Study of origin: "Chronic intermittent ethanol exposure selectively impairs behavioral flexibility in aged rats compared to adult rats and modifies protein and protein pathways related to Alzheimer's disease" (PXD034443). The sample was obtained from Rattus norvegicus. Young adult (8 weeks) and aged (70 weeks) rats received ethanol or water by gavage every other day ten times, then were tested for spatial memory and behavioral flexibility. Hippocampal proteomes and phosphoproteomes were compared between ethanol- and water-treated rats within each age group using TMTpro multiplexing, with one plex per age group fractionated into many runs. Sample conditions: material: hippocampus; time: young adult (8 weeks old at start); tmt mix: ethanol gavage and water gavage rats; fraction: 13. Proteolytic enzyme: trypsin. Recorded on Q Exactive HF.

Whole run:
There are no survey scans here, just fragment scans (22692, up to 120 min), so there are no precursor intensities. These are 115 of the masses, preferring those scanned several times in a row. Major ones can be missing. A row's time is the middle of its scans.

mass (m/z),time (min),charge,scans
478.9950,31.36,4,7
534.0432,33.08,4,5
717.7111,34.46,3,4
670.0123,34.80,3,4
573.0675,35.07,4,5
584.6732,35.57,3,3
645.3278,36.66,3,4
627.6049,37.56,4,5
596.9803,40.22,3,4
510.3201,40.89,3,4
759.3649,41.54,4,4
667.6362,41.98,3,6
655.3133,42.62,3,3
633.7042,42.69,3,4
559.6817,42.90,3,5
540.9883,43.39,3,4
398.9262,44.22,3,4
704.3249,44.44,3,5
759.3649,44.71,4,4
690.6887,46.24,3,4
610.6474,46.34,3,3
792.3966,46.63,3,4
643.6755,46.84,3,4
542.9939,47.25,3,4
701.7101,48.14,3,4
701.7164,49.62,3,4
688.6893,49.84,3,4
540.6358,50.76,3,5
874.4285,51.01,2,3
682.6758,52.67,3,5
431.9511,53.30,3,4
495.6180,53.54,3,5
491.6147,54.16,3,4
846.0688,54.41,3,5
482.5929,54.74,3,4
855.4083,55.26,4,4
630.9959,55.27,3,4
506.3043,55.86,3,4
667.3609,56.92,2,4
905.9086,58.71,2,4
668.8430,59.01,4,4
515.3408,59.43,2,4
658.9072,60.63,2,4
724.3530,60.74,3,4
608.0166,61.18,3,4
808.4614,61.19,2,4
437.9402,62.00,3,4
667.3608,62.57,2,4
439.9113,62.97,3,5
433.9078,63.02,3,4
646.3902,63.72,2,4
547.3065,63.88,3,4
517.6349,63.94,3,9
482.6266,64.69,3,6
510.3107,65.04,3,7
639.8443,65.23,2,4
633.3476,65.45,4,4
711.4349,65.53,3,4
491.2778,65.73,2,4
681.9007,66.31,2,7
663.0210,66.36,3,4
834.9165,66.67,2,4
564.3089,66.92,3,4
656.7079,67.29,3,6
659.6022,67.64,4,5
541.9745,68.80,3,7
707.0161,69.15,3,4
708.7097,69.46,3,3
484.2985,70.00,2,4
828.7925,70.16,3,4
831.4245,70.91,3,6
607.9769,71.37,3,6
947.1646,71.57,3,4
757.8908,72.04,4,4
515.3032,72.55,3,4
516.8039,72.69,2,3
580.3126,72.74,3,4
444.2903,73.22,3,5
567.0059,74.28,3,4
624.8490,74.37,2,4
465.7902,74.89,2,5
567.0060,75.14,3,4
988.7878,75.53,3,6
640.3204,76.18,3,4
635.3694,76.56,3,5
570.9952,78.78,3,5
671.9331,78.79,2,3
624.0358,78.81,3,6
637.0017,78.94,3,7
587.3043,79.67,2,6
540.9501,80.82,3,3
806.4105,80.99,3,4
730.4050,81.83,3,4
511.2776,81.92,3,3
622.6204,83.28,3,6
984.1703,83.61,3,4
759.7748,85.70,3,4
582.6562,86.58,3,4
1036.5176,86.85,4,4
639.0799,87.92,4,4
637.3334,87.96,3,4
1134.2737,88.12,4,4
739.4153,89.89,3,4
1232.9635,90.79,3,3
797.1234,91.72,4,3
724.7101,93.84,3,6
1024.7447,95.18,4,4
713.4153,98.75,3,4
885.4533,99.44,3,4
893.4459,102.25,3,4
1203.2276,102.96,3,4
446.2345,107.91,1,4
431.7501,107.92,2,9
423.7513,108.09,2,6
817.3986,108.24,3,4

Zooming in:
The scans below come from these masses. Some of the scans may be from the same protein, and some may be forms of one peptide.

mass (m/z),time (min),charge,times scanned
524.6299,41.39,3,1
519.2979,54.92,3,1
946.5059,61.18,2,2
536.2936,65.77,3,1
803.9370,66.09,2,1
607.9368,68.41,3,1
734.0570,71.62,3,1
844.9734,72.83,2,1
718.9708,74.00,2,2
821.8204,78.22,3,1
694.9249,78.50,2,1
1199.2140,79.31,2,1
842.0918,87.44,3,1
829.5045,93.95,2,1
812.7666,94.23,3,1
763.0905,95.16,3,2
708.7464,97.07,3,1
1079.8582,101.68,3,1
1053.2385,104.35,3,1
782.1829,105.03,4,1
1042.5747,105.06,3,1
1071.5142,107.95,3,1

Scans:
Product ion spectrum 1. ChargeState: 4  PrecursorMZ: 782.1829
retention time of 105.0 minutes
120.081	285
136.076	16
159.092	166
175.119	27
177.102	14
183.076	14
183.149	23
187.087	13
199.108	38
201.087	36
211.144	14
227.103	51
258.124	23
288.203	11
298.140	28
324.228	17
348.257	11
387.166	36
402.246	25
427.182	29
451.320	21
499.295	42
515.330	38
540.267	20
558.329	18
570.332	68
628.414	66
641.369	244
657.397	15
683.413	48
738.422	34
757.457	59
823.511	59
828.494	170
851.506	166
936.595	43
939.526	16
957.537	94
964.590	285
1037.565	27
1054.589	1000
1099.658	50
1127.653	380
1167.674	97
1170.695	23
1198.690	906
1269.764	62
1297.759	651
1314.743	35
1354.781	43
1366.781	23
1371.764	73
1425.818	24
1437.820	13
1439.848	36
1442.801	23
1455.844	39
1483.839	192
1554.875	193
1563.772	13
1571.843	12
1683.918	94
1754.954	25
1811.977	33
Top hit: [TMTpro]-GHAAPILYAVWAEAGFLPEAELLNLR
ID confidence: almost certain, 99%
Next best: none found
From: Transketolase (Tkt, P50137)
Assigned peaks: 120.081 imm. F | 136.076 imm. Y | 159.092 imm. W | 175.119 y1 | 183.076 int. AE-H2O | 183.149 int. PI-CO | 199.108 int. PE-CO | 201.087 int. AE | 211.144 int. PI | 227.103 int. PE | 258.124 int. WA | 288.203 y2 | 298.140 int. PEA | 324.228 int. PIL | 387.166 int. WAE | 402.246 y3 | 427.182 int. PEAE | 499.295 b2 | 515.330 y4 | 540.267 int. PEAEL | 558.329 int. PILYA | 570.332 b3 | 628.414 y5 | 641.369 b4 | 657.397 int. PILYAV | 738.422 b5 | 757.457 y6 | 823.511 a6 | 828.494 y7 | 851.506 b6 | 936.595 a7 | 939.526 y8-H2O | 957.537 y8 | 964.590 b7 | 1037.565 y9-NH3 | 1054.589 y9 | 1099.658 a8 | 1127.653 b8 | 1167.674 y10 | 1170.695 a9 | 1198.690 b9 | 1269.764 a10 | 1297.759 b10 | 1314.743 y11 | 1371.764 y12 | 1442.801 y13 | 1455.844 a11 | 1483.839 b11 | 1554.875 b12 | 1571.843 y14 | 1683.918 b13 | 1754.954 b14 | 1811.977 b15

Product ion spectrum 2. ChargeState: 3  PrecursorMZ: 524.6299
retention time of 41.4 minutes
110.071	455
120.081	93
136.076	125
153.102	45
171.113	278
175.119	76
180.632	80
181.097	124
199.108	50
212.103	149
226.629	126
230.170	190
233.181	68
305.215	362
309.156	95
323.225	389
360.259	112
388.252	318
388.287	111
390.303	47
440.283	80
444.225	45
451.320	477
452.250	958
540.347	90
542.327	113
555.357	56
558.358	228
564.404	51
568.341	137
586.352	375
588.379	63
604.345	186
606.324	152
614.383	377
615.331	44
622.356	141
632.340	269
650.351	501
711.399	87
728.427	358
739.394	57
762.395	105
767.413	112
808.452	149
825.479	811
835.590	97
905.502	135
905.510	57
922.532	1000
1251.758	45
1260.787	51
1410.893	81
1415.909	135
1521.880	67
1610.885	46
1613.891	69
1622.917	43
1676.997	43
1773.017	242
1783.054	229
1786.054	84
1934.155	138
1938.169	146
Top hit: [TMTpro]-M[Oxidation]PTPPNYK[TMTpro]
ID confidence: almost certain, 99%
Next best: none found
From: Transketolase (Tkt, P50137)
Assigned peaks: 136.076 imm. Y | 171.113 int. PT-CO | 181.097 int. PT-H2O | 199.108 int. PT | 212.103 int. PN | 305.215 cleaved tag | 309.156 int. PPN | 451.320 y1 | 452.250 b1 | 586.352 b3-CH4SO | 614.383 y2 | 622.356 a3 | 632.340 b3-H2O | 650.351 b3 | 711.399 y3-NH3 | 728.427 y3 | 808.452 y4-NH3 | 825.479 y4 | 905.502 y5-NH3 | 922.532 y5

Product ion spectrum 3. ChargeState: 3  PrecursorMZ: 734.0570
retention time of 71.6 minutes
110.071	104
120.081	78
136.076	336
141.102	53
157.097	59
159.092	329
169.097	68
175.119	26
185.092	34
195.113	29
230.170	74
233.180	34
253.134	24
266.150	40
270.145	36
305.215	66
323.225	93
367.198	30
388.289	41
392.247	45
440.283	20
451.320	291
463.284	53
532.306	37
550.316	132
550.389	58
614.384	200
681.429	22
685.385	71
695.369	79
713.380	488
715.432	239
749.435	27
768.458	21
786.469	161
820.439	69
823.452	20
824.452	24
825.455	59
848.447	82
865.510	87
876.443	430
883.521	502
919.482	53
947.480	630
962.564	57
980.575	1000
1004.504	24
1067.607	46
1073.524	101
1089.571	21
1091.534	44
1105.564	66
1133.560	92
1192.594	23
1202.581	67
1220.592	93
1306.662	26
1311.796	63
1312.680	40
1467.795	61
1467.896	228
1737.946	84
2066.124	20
Top hit: [TMTpro]-SASYYAWSPPATYK[TMTpro]
ID confidence: almost certain, 99%
Next best: none found
From: Immunoglobulin-like domain containing receptor 2 (Ildr2, D3ZGJ1)
Assigned peaks: 136.076 imm. Y | 141.102 int. PA-CO | 157.097 int. SP-CO | 159.092 imm. W | 169.097 int. PA | 185.092 int. SP | 195.113 int. PP | 266.150 int. PPA | 270.145 int. PAT | 305.215 cleaved tag | 367.198 int. PPAT | 392.247 b1 | 451.320 y1 | 463.284 b2 | 532.306 b3-H2O | 550.316 b3 | 614.384 y2 | 685.385 a4 | 695.369 b4-H2O | 713.380 b4 | 715.432 y3 | 768.458 y4-H2O | 786.469 y4 | 848.447 a5 | 865.510 y5-H2O | 876.443 b5 | 883.521 y5 | 919.482 a6 | 947.480 b6 | 962.564 y6-H2O | 980.575 y6 | 1067.607 y7 | 1105.564 a7 | 1133.560 b7 | 1192.594 a8 | 1202.581 b8-H2O | 1220.592 b8

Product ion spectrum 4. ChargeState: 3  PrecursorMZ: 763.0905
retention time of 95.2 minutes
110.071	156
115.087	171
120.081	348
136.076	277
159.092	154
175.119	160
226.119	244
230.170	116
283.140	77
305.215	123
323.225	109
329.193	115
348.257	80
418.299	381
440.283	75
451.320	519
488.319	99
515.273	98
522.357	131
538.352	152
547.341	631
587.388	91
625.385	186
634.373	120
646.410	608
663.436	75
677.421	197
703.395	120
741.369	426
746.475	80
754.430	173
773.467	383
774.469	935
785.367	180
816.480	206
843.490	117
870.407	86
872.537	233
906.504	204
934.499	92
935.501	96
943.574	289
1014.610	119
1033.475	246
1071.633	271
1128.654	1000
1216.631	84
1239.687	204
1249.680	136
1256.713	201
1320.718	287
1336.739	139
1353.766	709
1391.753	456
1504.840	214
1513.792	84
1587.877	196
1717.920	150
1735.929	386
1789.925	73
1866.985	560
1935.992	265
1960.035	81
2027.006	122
Top hit: [TMTpro]-LEVQC[Carbamidomethyl]PQGGAAVWVLLSR
ID confidence: almost certain, 99%
Next best: none found
From: Calpain-7 (Capn7, Q499T5)
Assigned peaks: 159.092 imm. W | 175.119 y1 | 226.119 int. PQ | 283.140 int. PQG | 305.215 cleaved tag | 418.299 b1 | 488.319 y4 | 547.341 b2 | 587.388 y5 | 646.410 b3 | 746.475 a4 | 773.467 y6 | 774.469 b4 | 872.537 y7 | 906.504 a5 | 934.499 b5 | 935.501 b5 iso1 | 943.574 y8 | 1014.610 y9 | 1071.633 y10 | 1128.654 y11 | 1216.631 b8 | 1239.687 y12-NH3 | 1256.713 y12 | 1336.739 y13-NH3 | 1353.766 y13 | 1513.792 y14

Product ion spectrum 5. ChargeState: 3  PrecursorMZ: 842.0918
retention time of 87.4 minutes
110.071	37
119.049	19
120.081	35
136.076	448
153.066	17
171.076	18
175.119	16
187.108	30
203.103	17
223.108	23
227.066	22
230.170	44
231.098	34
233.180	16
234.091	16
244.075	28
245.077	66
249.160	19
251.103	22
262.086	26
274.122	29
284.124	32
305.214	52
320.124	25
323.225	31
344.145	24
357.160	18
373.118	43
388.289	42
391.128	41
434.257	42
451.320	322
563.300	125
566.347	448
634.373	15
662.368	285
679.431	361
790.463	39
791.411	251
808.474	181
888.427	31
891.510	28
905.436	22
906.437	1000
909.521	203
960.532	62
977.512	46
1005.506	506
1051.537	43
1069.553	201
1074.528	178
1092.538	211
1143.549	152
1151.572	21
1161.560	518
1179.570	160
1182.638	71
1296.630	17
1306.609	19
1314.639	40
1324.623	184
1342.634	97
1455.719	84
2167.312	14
Top hit: [TMTpro]-EEVEDVSSYLC[Carbamidomethyl]TELDK[TMTpro]
ID confidence: almost certain, 99%
Next best: none found
From: C-Jun-amino-terminal kinase-interacting protein 3 (Mapk8ip3, A6HCY7)
Assigned peaks: 136.076 imm. Y | 187.108 int. VS | 203.103 int. TE-CO | 223.108 int. SY-CO | 227.066 int. ED-H2O | 231.098 int. TE | 234.091 int. C[Carbamidomethyl]T-CO | 244.075 int. C[Carbamidomethyl]T-H2O | 245.077 int. ED | 251.103 int. SY | 262.086 int. C[Carbamidomethyl]T | 274.122 int. LC[Carbamidomethyl] | 305.214 cleaved tag | 344.145 int. VED | 373.118 int. C[Carbamidomethyl]TE-H2O | 391.128 int. C[Carbamidomethyl]TE | 434.257 b1 | 451.320 y1 | 563.300 b2 | 566.347 y2 | 634.373 a3 | 662.368 b3 | 679.431 y3 | 790.463 y4-H2O | 791.411 b4 | 808.474 y4 | 888.427 b5-H2O | 891.510 y5-H2O | 906.437 b5 | 909.521 y5 | 977.512 a6 | 1005.506 b6 | 1051.537 y6-H2O | 1069.553 y6 | 1074.528 b7-H2O | 1092.538 b7 | 1151.572 a8 | 1161.560 b8-H2O | 1179.570 b8 | 1182.638 y7 | 1314.639 a9 | 1324.623 b9-H2O | 1342.634 b9 | 1455.719 b10

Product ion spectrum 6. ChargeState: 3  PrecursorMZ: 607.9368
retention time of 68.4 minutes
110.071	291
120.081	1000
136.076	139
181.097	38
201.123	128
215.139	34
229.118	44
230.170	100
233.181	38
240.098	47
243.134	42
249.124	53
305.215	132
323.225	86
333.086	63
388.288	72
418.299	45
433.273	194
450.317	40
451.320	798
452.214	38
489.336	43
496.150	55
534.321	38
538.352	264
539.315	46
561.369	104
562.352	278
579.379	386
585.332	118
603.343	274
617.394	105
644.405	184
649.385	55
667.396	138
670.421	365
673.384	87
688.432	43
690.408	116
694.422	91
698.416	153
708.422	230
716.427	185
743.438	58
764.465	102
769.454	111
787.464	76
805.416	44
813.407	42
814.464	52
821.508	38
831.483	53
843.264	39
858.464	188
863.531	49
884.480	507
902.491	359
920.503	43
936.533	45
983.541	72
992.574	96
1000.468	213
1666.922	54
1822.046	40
Top hit: YC[Carbamidomethyl]GDYDSFFESK[TMTpro]
ID confidence: highly likely, 90%
Next best: none found
From: SH3 domain binding glutamate-rich protein like 2 (Sh3bgrl2, A0ABK0LV52)
Assigned peaks: 120.081 imm. F | 136.076 imm. Y | 305.215 cleaved tag | 333.086 int. C[Carbamidomethyl]GD | 451.320 y1 | 496.150 b4 | 538.352 y2 | 649.385 y3-H2O | 667.396 y3 | 814.464 y4 | 843.264 b7-H2O

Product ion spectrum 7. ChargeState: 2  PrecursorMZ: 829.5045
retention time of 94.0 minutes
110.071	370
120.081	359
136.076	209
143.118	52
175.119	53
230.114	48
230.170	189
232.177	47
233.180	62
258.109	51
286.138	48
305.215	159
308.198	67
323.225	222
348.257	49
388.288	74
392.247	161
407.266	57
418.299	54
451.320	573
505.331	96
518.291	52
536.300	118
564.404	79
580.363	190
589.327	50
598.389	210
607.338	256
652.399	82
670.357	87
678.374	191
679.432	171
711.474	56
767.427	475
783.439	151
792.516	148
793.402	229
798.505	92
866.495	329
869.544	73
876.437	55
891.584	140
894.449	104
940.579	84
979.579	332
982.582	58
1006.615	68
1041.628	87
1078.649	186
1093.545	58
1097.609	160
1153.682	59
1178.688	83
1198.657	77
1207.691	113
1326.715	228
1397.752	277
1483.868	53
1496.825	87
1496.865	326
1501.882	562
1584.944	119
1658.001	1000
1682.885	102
Top hit: [TMTpro]-SLFDVLVEK[TMTpro]
ID confidence: almost certain, 99%
Next best: none found
From: a variant or close relative of SRSF protein kinase 1 (Srpk1, A0A9K3Y6Q8)
Assigned peaks: 120.081 imm. F | 305.215 cleaved tag | 392.247 b1 | 451.320 y1 | 505.331 b2 | 580.363 y2 | 652.399 b3 | 679.432 y3 | 767.427 b4 | 792.516 y4 | 866.495 b5 | 891.584 y5 | 979.579 b6 | 1006.615 y6 | 1078.649 b7 | 1153.682 y7 | 1207.691 b8 | 1658.001 precursor

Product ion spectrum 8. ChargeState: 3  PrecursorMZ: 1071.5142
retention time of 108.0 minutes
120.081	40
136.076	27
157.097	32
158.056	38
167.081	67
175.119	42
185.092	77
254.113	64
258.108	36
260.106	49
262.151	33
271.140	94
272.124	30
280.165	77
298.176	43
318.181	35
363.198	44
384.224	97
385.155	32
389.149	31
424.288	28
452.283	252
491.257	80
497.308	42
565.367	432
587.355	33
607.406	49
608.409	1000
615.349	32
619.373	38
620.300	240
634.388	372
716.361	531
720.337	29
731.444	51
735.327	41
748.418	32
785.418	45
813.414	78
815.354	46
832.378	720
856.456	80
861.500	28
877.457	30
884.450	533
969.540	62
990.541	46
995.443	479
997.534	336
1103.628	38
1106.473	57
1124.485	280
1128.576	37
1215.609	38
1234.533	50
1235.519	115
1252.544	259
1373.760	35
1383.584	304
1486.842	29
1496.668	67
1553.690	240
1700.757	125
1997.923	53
Top hit: [TMTpro]-FLC[Trioxidation]PAIMSPSLFGLMQEYPDEQTSR
ID confidence: highly likely, 90%
Next best: none found
From: Ras/Rap GTPase-activating protein SynGAP (Syngap1, Q9QUH6)
Assigned peaks: 120.081 imm. F | 136.076 imm. Y | 157.097 int. SP-CO | 167.081 int. SP-H2O | 175.119 y1 | 185.092 int. SP | 254.113 int. SPS-H2O | 258.108 int. QE | 260.106 int. MQ | 262.151 y2 | 272.124 int. SPS | 280.165 int. PSL-H2O | 298.176 int. PSL | 318.181 int. LFG | 363.198 y3 | 389.149 int. MQE | 424.288 a1 | 452.283 b1 | 491.257 y4 | 565.367 b2 | 615.349 int. PSLFGL | 620.300 y5 | 716.361 b3 | 735.327 y6 | 785.418 a4 | 813.414 b4 | 815.354 y7-NH3 | 832.378 y7 | 856.456 a5 | 884.450 b5 | 969.540 a6 | 995.443 y8 | 997.534 b6 | 1106.473 y9-H2O | 1124.485 y9 | 1128.576 b7 | 1215.609 b8 | 1234.533 y10-H2O | 1235.519 y10-NH3 | 1252.544 y10 | 1383.584 y11 | 1496.668 y12 | 1553.690 y13 | 1700.757 y14 | 1997.923 y17

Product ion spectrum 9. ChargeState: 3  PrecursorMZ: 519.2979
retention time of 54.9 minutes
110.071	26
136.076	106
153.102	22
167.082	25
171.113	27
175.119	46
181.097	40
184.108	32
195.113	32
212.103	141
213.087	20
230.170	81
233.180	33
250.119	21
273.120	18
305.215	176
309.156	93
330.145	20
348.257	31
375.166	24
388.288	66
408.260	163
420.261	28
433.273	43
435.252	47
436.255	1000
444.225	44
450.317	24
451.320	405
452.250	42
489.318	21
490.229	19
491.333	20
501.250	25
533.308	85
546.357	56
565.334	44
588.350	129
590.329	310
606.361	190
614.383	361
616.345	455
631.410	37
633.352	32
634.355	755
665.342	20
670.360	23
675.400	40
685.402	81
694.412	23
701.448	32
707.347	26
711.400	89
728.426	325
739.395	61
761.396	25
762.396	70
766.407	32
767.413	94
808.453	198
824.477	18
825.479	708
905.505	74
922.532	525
Against scan 2, the neutral mass is about 16.00 Da lighter. Recurring here: that scan's y1, y2, y3, y4 and y5. Moved by the same mass: that scan's b1 to 436.255, b3 to 634.355.
Top hit: [TMTpro]-MPTPPNYK[TMTpro]
ID confidence: almost certain, 99%
Next best: none found
From: Transketolase (Tkt, P50137)
Assigned peaks: 136.076 imm. Y | 184.108 int. PN-CO | 195.113 int. PP | 212.103 int. PN | 305.215 cleaved tag | 309.156 int. PPN | 375.166 int. PNY | 408.260 a1 | 436.255 b1 | 451.320 y1 | 533.308 b2 | 606.361 a3 | 614.383 y2 | 616.345 b3-H2O | 634.355 b3 | 711.400 y3-NH3 | 728.426 y3 | 808.453 y4-NH3 | 825.479 y4 | 905.505 y5-NH3 | 922.532 y5

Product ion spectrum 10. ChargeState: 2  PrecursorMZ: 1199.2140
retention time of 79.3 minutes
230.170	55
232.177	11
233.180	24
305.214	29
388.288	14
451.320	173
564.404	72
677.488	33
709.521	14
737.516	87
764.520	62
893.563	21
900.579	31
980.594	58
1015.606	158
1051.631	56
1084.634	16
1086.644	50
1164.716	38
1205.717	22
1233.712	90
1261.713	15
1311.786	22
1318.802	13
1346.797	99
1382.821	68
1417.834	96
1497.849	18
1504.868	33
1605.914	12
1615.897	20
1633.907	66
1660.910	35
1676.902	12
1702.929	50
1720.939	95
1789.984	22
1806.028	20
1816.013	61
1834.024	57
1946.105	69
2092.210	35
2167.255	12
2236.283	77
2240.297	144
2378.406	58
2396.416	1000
Top hit: [TMTpro]-K[TMTpro]YDAFLASESLIK[TMTpro]
ID confidence: almost certain, 99%
Next best: none found
From: Large ribosomal subunit protein uL1 (Rpl10a, P62907)
Assigned peaks: 305.214 cleaved tag | 451.320 y1 | 564.404 y2 | 677.488 y3 | 709.521 a1 | 737.516 b1 | 764.520 y4 | 893.563 y5 | 900.579 b2 | 980.594 y6 | 1015.606 b3 | 1051.631 y7 | 1086.644 b4 | 1164.716 y8 | 1205.717 a5 | 1233.712 b5 | 1311.786 y9 | 1318.802 a6 | 1346.797 b6 | 1382.821 y10 | 1417.834 b7 | 1497.849 y11 | 1504.868 b8 | 1605.914 a9 | 1615.897 b9-H2O | 1633.907 b9 | 1660.910 y12 | 1702.929 b10-H2O | 1720.939 b10 | 1806.028 a11 | 1816.013 b11-H2O | 1834.024 b11

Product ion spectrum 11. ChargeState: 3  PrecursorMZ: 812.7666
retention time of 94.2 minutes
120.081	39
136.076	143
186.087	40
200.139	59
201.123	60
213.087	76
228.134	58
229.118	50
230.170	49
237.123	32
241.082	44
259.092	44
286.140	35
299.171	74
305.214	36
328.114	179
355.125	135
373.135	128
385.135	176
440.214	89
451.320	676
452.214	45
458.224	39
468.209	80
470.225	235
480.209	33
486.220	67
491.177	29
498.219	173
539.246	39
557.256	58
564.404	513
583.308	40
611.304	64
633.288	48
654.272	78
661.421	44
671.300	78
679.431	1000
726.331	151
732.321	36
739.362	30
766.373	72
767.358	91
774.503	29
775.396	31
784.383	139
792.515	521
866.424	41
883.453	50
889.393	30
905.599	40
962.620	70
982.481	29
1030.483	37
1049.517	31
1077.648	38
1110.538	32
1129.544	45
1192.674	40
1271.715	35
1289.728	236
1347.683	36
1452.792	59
Top hit: EENIANIVTYPDDGLIDLK[TMTpro]
ID confidence: almost certain, 99%
Next best: none found
From: Sodium/potassium-transporting ATPase subunit beta-3 (Atp1b3, Q63377)
Assigned peaks: 136.076 imm. Y | 186.087 int. AN | 200.139 int. NI-CO | 201.123 int. VT | 213.087 int. PD | 228.134 int. NI | 229.118 int. ID | 241.082 b2-H2O | 259.092 b2 | 286.140 int. DGL | 299.171 int. NIA | 305.214 cleaved tag | 328.114 int. PDD | 355.125 b3-H2O | 373.135 b3 | 385.135 int. PDDG | 451.320 y1 | 458.224 a4 | 468.209 b4-H2O | 486.220 b4 | 491.177 int. YPDD | 498.219 int. PDDGL | 539.246 b5-H2O | 557.256 b5 | 564.404 y2 | 611.304 int. PDDGLI | 654.272 b6-NH3 | 661.421 y3-H2O | 671.300 b6 | 679.431 y3 | 766.373 b7-H2O | 767.358 b7-NH3 | 774.503 y4-H2O | 784.383 b7 | 792.515 y4 | 866.424 b8-NH3 | 883.453 b8 | 905.599 y5 | 962.620 y6 | 1077.648 y7 | 1129.544 b10-H2O | 1192.674 y8 | 1271.715 y9-H2O | 1289.728 y9 | 1452.792 y10

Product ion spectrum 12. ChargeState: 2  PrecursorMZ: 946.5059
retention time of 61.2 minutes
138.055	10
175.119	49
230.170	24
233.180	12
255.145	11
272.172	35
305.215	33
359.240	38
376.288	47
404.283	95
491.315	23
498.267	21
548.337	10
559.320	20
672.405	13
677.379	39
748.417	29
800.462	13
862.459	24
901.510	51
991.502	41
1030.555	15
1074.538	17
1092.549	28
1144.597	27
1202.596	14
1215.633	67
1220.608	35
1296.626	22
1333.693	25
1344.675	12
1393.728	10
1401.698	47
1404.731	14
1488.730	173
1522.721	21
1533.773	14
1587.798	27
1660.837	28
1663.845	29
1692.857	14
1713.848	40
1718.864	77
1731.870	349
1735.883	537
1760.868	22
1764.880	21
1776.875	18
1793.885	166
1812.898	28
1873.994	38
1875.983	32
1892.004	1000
Top hit: [TMTpro]-VSGEANETQIAEALR
ID confidence: almost certain, 99%
Next best: none found
From: Zyg-11 family member B, cell cycle regulator (Zyg11b, F1M8P2)
Assigned peaks: 175.119 y1 | 305.215 cleaved tag | 359.240 y3 | 376.288 a1 | 404.283 b1 | 491.315 b2 | 548.337 b3 | 559.320 y5 | 672.405 y6 | 677.379 b4 | 748.417 b5 | 800.462 y7 | 862.459 b6 | 901.510 y8 | 991.502 b7 | 1030.555 y9 | 1074.538 b8-H2O | 1092.549 b8 | 1144.597 y10 | 1202.596 b9-H2O | 1215.633 y11 | 1220.608 b9 | 1333.693 b10 | 1344.675 y12 | 1401.698 y13 | 1404.731 b11 | 1488.730 y14 | 1533.773 b12 | 1892.004 precursor

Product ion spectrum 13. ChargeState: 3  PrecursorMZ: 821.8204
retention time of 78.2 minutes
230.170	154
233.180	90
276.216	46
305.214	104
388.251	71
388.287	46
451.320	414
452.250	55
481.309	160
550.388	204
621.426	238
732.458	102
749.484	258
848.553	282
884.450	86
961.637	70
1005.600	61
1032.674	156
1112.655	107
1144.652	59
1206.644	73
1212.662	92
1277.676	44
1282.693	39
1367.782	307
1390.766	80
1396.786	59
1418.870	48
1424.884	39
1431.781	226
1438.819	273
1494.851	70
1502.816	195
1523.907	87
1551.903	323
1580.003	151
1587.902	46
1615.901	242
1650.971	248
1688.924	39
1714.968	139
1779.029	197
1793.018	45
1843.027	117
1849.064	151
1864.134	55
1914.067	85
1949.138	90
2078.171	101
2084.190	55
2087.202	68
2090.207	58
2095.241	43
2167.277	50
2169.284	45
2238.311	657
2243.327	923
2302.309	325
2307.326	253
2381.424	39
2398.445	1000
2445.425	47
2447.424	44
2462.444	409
Top hit: [TMTpro]-M[Oxidation]FGIDK[TMTpro]DAIVQAVK[TMTpro]
ID confidence: almost certain, 99%
Next best: none found
From: Transketolase (Tkt, P50137)
Assigned peaks: 305.214 cleaved tag | 451.320 y1 | 452.250 b1 | 550.388 y2 | 621.426 y3 | 732.458 y4-NH3 | 749.484 y4 | 848.553 y5 | 884.450 b5 | 961.637 y6 | 1032.674 y7 | 1367.782 b7-CH4SO | 1431.781 b7 | 1438.819 b8-CH4SO | 1502.816 b8 | 1551.903 b9-CH4SO | 1580.003 y9 | 1587.902 a9 | 1615.901 b9 | 1650.971 b10-CH4SO | 1714.968 b10 | 1779.029 b11-CH4SO | 1843.027 b11 | 1914.067 b12 | 1949.138 b13-CH4SO

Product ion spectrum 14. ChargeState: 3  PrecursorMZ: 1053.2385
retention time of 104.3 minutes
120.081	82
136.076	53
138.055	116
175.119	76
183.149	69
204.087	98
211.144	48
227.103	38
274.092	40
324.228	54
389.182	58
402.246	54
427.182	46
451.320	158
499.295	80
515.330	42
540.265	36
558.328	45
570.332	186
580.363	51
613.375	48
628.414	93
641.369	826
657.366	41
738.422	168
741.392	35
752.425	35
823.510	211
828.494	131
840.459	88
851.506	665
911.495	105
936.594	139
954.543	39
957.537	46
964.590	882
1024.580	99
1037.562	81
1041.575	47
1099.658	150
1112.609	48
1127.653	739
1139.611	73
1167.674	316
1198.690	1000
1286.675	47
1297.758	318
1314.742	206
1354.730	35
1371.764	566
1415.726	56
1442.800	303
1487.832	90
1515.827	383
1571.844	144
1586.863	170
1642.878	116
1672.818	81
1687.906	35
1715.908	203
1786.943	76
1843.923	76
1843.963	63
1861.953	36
Relative to scan 1, the neutral mass is about 31.99 Da heavier. The peaks in common include scan 1's y5, y7, y8, y10, y11, y12, y13 and y14. Shifted by that mass: scan 1's b11 to 1515.827, b12 to 1586.863, b13 to 1715.908, b14 to 1786.943, b15 to 1843.963.
Top hit: [TMTpro]-GHAAPILYAVW[Dioxidation]AEAGFLPEAELLNLR
ID confidence: highly likely, 90%
Next best: none found
From: Transketolase (Tkt, P50137)
Assigned peaks: 120.081 imm. F | 136.076 imm. Y | 175.119 y1 | 183.149 int. PI-CO | 211.144 int. PI | 227.103 int. PE | 324.228 int. PIL | 389.182 int. AVW[Dioxidation] | 402.246 y3 | 427.182 int. PEAE | 499.295 b2 | 515.330 y4 | 540.265 int. PEAEL | 558.328 int. PILYA | 570.332 b3 | 613.375 a4 | 628.414 y5 | 641.369 b4 | 738.422 b5 | 823.510 a6 | 828.494 y7 | 851.506 b6 | 936.594 a7 | 957.537 y8 | 964.590 b7 | 1037.562 y9-NH3 | 1099.658 a8 | 1127.653 b8 | 1167.674 y10 | 1198.690 b9 | 1297.758 b10 | 1314.742 y11 | 1354.730 y12-NH3 | 1371.764 y12 | 1442.800 y13 | 1487.832 a11 | 1515.827 b11 | 1571.844 y14 | 1586.863 b12 | 1642.878 y15 | 1687.906 a13 | 1715.908 b13 | 1786.943 b14 | 1843.923 y16-NH3 | 1843.963 b15

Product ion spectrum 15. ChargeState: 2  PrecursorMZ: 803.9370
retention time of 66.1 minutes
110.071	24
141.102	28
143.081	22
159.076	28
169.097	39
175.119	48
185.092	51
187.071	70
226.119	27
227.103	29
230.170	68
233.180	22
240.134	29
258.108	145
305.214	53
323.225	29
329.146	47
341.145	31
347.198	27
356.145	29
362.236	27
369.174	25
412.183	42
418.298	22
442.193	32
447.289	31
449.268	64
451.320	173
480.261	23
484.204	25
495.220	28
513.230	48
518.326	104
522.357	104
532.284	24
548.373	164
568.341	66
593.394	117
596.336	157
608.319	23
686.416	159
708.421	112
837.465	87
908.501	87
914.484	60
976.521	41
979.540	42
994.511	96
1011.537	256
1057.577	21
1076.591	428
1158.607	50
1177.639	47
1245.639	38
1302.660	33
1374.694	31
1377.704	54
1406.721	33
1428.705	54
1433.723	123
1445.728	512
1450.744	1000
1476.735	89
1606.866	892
Top hit: [TMTpro]-GSFPPWVQQTR
ID confidence: highly likely, 90%
Next best: none found
From: Ras/Rap GTPase-activating protein SynGAP (Syngap1, Q9QUH6)
Assigned peaks: 175.119 y1 | 305.214 cleaved tag | 362.236 b1 | 449.268 b2 | 532.284 y4 | 568.341 a3 | 596.336 b3 | 914.484 y7 | 976.521 b6 | 994.511 y8-NH3 | 1011.537 y8 | 1057.577 b7-H2O | 1158.607 y9 | 1245.639 y10 | 1606.866 precursor

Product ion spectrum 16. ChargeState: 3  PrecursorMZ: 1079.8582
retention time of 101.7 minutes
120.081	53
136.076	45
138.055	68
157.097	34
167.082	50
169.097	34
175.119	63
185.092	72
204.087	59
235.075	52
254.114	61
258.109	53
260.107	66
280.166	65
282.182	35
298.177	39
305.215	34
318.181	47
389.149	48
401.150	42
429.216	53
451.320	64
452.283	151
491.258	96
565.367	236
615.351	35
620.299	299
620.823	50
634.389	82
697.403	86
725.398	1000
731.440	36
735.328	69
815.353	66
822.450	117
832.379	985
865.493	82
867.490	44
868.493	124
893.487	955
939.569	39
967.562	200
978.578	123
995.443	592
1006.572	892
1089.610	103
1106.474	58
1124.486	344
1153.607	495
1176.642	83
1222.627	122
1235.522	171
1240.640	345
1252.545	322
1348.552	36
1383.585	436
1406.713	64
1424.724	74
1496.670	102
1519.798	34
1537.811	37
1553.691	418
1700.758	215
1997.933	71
Relative to scan 8, the neutral mass is about 25.03 Da heavier. Recurring here: scan 8's y8, y9, y10, y11, y12, y13, y14 and y17. Shifted by that mass: scan 8's b7 to 1153.607, b8 to 1240.640.
Top hit: [TMTpro]-FLC[Carbamidomethyl]PAIM[Oxidation]SPSLFGLMQEYPDEQTSR
ID confidence: almost certain, 99%
Next best: none found
From: Ras/Rap GTPase-activating protein SynGAP (Syngap1, Q9QUH6)
Assigned peaks: 120.081 imm. F | 136.076 imm. Y | 157.097 int. SP-CO | 167.082 int. SP-H2O | 169.097 int. PA | 175.119 y1 | 185.092 int. SP | 235.075 int. M[Oxidation]S | 258.109 int. QE | 260.107 int. MQ | 280.166 int. PSL-H2O | 282.182 int. PAI | 298.177 int. PSL | 305.215 cleaved tag | 318.181 int. LFG | 389.149 int. MQE | 429.216 int. PAIM[Oxidation] | 452.283 b1 | 491.258 y4 | 565.367 b2 | 615.351 int. PSLFGL | 620.299 y5 | 697.403 a3 | 725.398 b3 | 735.328 y6 | 815.353 y7-NH3 | 822.450 b4 | 832.379 y7 | 865.493 a5 | 893.487 b5 | 978.578 a6 | 995.443 y8 | 1006.572 b6 | 1089.610 b7-CH4SO | 1106.474 y9-H2O | 1124.486 y9 | 1153.607 b7 | 1176.642 b8-CH4SO | 1222.627 b8-H2O | 1235.522 y10-NH3 | 1240.640 b8 | 1252.545 y10 | 1383.585 y11 | 1406.713 b10-H2O | 1424.724 b10 | 1496.670 y12 | 1519.798 b11-H2O | 1537.811 b11 | 1553.691 y13 | 1700.758 y14 | 1997.933 y17

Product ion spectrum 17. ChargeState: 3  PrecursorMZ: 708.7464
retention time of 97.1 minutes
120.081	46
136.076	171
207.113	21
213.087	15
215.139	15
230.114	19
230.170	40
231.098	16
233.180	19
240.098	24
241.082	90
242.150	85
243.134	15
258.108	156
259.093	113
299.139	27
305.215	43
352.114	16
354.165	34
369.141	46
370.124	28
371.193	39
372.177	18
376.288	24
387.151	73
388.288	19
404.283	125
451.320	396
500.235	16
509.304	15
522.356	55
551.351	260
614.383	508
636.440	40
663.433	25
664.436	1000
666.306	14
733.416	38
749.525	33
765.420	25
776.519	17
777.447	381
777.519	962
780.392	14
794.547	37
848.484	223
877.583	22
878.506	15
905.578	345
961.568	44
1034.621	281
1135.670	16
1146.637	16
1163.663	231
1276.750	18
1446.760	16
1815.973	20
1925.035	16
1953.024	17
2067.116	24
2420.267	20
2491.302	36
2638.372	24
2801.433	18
Top hit: [TMTpro]-VFLLQEELAYYK[TMTpro]
ID confidence: almost certain, 99%
Next best: none found
From: RILP-like protein 1 (Rilpl1, D3ZUQ0)
Assigned peaks: 120.081 imm. F | 136.076 imm. Y | 215.139 int. EL-CO | 230.114 int. QE-CO | 231.098 int. EE-CO | 240.098 int. QE-H2O | 241.082 int. EE-H2O | 242.150 int. LQ | 243.134 int. EL | 258.108 int. QE | 259.093 int. EE | 305.215 cleaved tag | 354.165 int. EEL-H2O | 369.141 int. QEE-H2O | 371.193 int. LQE | 372.177 int. EEL | 376.288 a1 | 387.151 int. QEE | 404.283 b1 | 451.320 y1 | 500.235 int. LQEE | 551.351 b2 | 614.383 y2 | 636.440 a3 | 664.436 b3 | 749.525 a4 | 777.447 y3 | 777.519 b4 | 848.484 y4 | 877.583 a5 | 905.578 b5 | 961.568 y5 | 1034.621 b6 | 1135.670 a7 | 1146.637 b7-NH3 | 1163.663 b7 | 1276.750 b8

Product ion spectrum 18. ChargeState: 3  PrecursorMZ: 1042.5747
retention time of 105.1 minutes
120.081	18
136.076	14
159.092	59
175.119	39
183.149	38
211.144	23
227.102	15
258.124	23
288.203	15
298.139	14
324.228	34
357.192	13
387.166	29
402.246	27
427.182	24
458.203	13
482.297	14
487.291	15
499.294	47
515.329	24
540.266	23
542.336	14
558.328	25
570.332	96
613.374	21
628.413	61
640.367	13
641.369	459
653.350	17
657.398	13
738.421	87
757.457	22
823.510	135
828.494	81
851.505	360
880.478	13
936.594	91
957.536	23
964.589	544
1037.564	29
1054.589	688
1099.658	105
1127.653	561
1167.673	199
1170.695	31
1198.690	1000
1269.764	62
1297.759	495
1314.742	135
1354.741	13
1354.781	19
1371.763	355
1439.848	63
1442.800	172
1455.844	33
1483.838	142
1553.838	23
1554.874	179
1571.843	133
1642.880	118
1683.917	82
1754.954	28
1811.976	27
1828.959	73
The same neutral mass as scan 1, in a different charge state and at about the same time. Recurring here: scan 1's y7, y8, y9, y10, y11, y12, y13 and y14.
Top hit: [TMTpro]-GHAAPILYAVWAEAGFLPEAELLNLR
ID confidence: almost certain, 99%
Next best: none found
From: Transketolase (Tkt, P50137)
Assigned peaks: 120.081 imm. F | 136.076 imm. Y | 159.092 imm. W | 175.119 y1 | 183.149 int. PI-CO | 211.144 int. PI | 227.102 int. PE | 258.124 int. WA | 288.203 y2 | 298.139 int. PEA | 324.228 int. PIL | 357.192 int. AVW | 387.166 int. WAE | 402.246 y3 | 427.182 int. PEAE | 458.203 int. WAEA | 487.291 int. PILY | 499.294 b2 | 515.329 y4 | 540.266 int. PEAEL | 542.336 a3 | 558.328 int. PILYA | 570.332 b3 | 613.374 a4 | 628.413 y5 | 641.369 b4 | 653.350 int. PEAELL | 657.398 int. PILYAV | 738.421 b5 | 757.457 y6 | 823.510 a6 | 828.494 y7 | 851.505 b6 | 936.594 a7 | 957.536 y8 | 964.589 b7 | 1037.564 y9-NH3 | 1054.589 y9 | 1099.658 a8 | 1127.653 b8 | 1167.673 y10 | 1170.695 a9 | 1198.690 b9 | 1269.764 a10 | 1297.759 b10 | 1314.742 y11 | 1354.741 y12-NH3 | 1371.763 y12 | 1442.800 y13 | 1455.844 a11 | 1483.838 b11 | 1553.838 y14-H2O | 1554.874 b12 | 1571.843 y14 | 1642.880 y15 | 1683.917 b13 | 1754.954 b14 | 1811.976 b15 | 1828.959 y16

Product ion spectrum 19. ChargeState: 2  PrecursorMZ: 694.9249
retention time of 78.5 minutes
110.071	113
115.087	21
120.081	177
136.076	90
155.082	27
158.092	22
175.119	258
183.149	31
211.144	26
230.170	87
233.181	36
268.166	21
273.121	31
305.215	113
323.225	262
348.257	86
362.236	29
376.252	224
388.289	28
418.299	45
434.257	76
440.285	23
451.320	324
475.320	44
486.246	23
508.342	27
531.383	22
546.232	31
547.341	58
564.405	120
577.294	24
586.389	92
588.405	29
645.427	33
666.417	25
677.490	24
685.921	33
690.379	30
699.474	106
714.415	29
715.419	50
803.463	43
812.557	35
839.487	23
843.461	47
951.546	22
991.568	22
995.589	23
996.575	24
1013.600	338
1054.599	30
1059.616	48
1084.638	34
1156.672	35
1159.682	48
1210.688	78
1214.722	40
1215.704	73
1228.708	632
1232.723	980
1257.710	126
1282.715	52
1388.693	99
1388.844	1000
Top hit: [TMTpro]-APILLSSLDR
ID confidence: almost certain, 99%
Next best: none found
From: Prostaglandin F2 receptor negative regulator (Ptgfrn, Q62786)
Assigned peaks: 158.092 y1-NH3 | 175.119 y1 | 273.121 y2-NH3 | 305.215 cleaved tag | 348.257 a1 | 376.252 b1 | 577.294 y5 | 586.389 b3 | 685.921 precursor-H2O²⁺ | 690.379 y6 | 699.474 b4 | 803.463 y7 | 812.557 b5 | 995.589 y9-H2O | 996.575 y9-NH3 | 1013.600 y9 | 1214.722 b9 | 1388.844 precursor

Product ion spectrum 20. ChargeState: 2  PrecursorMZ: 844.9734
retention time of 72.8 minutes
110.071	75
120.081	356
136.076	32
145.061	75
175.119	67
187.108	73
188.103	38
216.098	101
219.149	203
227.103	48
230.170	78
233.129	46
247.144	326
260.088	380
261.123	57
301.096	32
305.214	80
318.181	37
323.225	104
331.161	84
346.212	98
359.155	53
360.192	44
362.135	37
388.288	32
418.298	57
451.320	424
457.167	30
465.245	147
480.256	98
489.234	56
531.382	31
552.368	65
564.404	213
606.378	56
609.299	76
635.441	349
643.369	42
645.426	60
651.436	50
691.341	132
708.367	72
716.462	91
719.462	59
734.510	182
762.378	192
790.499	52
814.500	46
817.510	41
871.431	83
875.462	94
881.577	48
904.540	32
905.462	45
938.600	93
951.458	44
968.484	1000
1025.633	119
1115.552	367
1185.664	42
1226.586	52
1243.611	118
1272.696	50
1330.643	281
Top hit: VFVASC[Carbamidomethyl]SGFVAIK[TMTpro]
ID confidence: almost certain, 99%
Next best: none found
From: SH3 domain binding glutamate-rich protein like 2 (Sh3bgrl2, A0ABK0LV52)
Assigned peaks: 120.081 imm. F | 219.149 a2 | 247.144 b2 | 305.214 cleaved tag | 318.181 int. FVA | 346.212 b3 | 451.320 y1 | 564.404 y2 | 635.441 y3 | 734.510 y4 | 881.577 y5 | 938.600 y6 | 1025.633 y7 | 1185.664 y8 | 1272.696 y9

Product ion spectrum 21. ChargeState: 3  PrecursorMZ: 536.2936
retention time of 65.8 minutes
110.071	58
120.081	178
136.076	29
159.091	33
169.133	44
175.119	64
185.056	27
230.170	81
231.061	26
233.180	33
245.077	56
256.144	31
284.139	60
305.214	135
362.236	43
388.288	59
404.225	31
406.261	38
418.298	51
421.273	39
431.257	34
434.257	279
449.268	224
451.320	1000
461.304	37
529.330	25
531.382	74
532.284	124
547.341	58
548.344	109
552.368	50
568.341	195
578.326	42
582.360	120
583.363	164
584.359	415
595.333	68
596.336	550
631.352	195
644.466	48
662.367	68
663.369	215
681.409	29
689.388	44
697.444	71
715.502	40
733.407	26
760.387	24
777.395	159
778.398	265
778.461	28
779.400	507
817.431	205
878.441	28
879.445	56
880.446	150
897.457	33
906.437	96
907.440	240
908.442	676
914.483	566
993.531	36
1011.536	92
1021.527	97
Same neutral mass as scan 15, at another charge and at about the same time. Shared peaks include that scan's b1, b2, b3, y1, y4, y7 and y8.
Top hit: [TMTpro]-GSFPPWVQQTR
ID confidence: almost certain, 99%
Next best: none found
From: Ras/Rap GTPase-activating protein SynGAP (Syngap1, Q9QUH6)
Assigned peaks: 120.081 imm. F | 159.091 imm. W | 175.119 y1 | 305.214 cleaved tag | 362.236 b1 | 404.225 y3 | 421.273 a2 | 431.257 b2-H2O | 449.268 b2 | 532.284 y4 | 568.341 a3 | 578.326 b3-H2O | 596.336 b3 | 631.352 y5 | 817.431 y6 | 897.457 y7-NH3 | 914.483 y7 | 993.531 y8-H2O | 1011.536 y8
Probably mixed in: [TMTpro]-IIIANPETK[TMTpro] (3+), giving 451.320 y1 | 531.382 b2 | 552.368 y2 | 644.466 b3 | 681.409 y3 | 715.502 b4 | 778.461 y4

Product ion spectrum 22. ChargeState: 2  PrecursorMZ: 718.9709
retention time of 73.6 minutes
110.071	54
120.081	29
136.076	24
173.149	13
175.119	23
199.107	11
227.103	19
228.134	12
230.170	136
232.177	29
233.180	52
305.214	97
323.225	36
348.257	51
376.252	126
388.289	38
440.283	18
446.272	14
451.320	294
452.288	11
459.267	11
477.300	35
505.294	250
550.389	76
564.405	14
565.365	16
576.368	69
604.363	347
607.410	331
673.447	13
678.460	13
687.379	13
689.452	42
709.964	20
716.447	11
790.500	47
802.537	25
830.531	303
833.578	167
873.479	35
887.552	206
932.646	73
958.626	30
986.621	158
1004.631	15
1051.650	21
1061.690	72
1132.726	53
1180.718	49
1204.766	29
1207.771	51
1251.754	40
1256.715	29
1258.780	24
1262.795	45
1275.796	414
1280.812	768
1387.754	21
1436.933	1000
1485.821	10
Top hit: [TMTpro]-AEVLLGVK[TMTpro]
ID confidence: almost certain, 99%
Next best: none found
From: Thrombospondin type-1 domain-containing protein 7A (Thsd7a, F1MA97)
Assigned peaks: 305.214 cleaved tag | 348.257 a1 | 376.252 b1 | 451.320 y1 | 477.300 a2 | 505.294 b2 | 550.389 y2 | 576.368 a3 | 604.363 b3 | 607.410 y3 | 709.964 precursor-H2O²⁺ | 802.537 a5 | 830.531 b5 | 833.578 y5 | 887.552 b6 | 932.646 y6 | 958.626 a7 | 986.621 b7 | 1061.690 y7 | 1436.933 precursor

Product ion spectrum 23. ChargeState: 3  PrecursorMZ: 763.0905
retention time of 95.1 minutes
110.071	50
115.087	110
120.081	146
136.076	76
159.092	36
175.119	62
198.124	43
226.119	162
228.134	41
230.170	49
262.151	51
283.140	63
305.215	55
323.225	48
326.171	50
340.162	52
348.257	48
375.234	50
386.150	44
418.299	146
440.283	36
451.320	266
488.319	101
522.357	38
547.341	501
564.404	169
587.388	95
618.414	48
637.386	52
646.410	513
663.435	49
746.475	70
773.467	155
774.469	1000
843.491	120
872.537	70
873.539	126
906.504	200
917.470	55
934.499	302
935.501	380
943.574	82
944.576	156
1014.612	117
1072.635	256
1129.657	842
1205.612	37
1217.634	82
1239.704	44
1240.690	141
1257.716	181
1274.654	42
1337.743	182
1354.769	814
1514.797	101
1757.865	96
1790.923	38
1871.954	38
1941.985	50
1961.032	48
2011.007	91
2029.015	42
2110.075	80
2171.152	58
The same precursor as scan 4 and at about the same time. Recurring here: scan 4's b5, y1, y4, y5, y6, y7, y8 and y9.
Top hit: [TMTpro]-LEVQC[Carbamidomethyl]PQGGAAVWVLLSR
ID confidence: almost certain, 99%
Next best: none found
From: Calpain-7 (Capn7, Q499T5)
Assigned peaks: 159.092 imm. W | 175.119 y1 | 198.124 int. PQ-CO | 226.119 int. PQ | 228.134 int. VQ | 262.151 y2 | 283.140 int. PQG | 305.215 cleaved tag | 340.162 int. PQGG | 375.234 y3 | 386.150 int. QC[Carbamidomethyl]P | 418.299 b1 | 488.319 y4 | 547.341 b2 | 587.388 y5 | 618.414 a3 | 646.410 b3 | 746.475 a4 | 773.467 y6 | 774.469 b4 | 872.537 y7 | 906.504 a5 | 917.470 b5-NH3 | 934.499 b5 | 943.574 y8 | 1014.612 y9 | 1514.797 b12

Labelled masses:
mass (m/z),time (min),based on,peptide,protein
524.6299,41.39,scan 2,[TMTpro]-M[Oxidation]PTPPNYK[TMTpro],Tkt
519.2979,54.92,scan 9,[TMTpro]-MPTPPNYK[TMTpro],Tkt
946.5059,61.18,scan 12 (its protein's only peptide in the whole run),[TMTpro]-VSGEANETQIAEALR,Zyg11b (rests on one peptide)
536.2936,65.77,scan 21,[TMTpro]-GSFPPWVQQTR,Syngap1
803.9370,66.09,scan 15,[TMTpro]-GSFPPWVQQTR,Syngap1
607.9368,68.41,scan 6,YC[Carbamidomethyl]GDYDSFFESK[TMTpro],Sh3bgrl2
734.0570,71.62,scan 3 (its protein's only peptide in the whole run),[TMTpro]-SASYYAWSPPATYK[TMTpro],Ildr2 (rests on one peptide)
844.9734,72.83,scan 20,VFVASC[Carbamidomethyl]SGFVAIK[TMTpro],Sh3bgrl2
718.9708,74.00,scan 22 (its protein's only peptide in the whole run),[TMTpro]-AEVLLGVK[TMTpro],Thsd7a (rests on one peptide)
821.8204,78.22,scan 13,[TMTpro]-M[Oxidation]FGIDK[TMTpro]DAIVQAVK[TMTpro],Tkt
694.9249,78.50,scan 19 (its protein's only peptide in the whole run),[TMTpro]-APILLSSLDR,Ptgfrn (rests on one peptide)
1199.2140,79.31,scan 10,[TMTpro]-K[TMTpro]YDAFLASESLIK[TMTpro],Rpl10a
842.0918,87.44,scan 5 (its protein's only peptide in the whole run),[TMTpro]-EEVEDVSSYLC[Carbamidomethyl]TELDK[TMTpro],Mapk8ip3 (rests on one peptide)
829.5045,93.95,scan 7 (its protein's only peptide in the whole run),[TMTpro]-SLFDVLVEK[TMTpro],a variant or close relative of Srpk1 (rests on one peptide)
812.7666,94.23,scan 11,EENIANIVTYPDDGLIDLK[TMTpro],Atp1b3
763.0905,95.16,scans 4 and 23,[TMTpro]-LEVQC[Carbamidomethyl]PQGGAAVWVLLSR,Capn7
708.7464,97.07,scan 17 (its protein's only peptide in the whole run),[TMTpro]-VFLLQEELAYYK[TMTpro],Rilpl1 (rests on one peptide)
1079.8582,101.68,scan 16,[TMTpro]-FLC[Carbamidomethyl]PAIM[Oxidation]SPSLFGLMQEYPDEQTSR,Syngap1
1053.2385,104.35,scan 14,[TMTpro]-GHAAPILYAVW[Dioxidation]AEAGFLPEAELLNLR,Tkt
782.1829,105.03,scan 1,[TMTpro]-GHAAPILYAVWAEAGFLPEAELLNLR,Tkt
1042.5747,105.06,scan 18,[TMTpro]-GHAAPILYAVWAEAGFLPEAELLNLR,Tkt
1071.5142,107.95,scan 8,[TMTpro]-FLC[Trioxidation]PAIMSPSLFGLMQEYPDEQTSR,Syngap1

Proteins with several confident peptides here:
- Scans 1, 2, 9, 13, 14 and 18: 3 peptides of Transketolase (Tkt, P50137). These scans cover residues 76-101, 303-310 and 604-617 of its 623 residues.
- Scans 6 and 20: 2 peptides of SH3 domain binding glutamate-rich protein like 2 (Sh3bgrl2, A0ABK0LV52). These scans cover residues 5-17 and 75-86 of its 140 residues.
- Scans 8, 15, 16 and 21: 2 peptides of Ras/Rap GTPase-activating protein SynGAP (Syngap1, Q9QUH6). These scans cover residues 597-621 and 1297-1307 of its 1308 residues.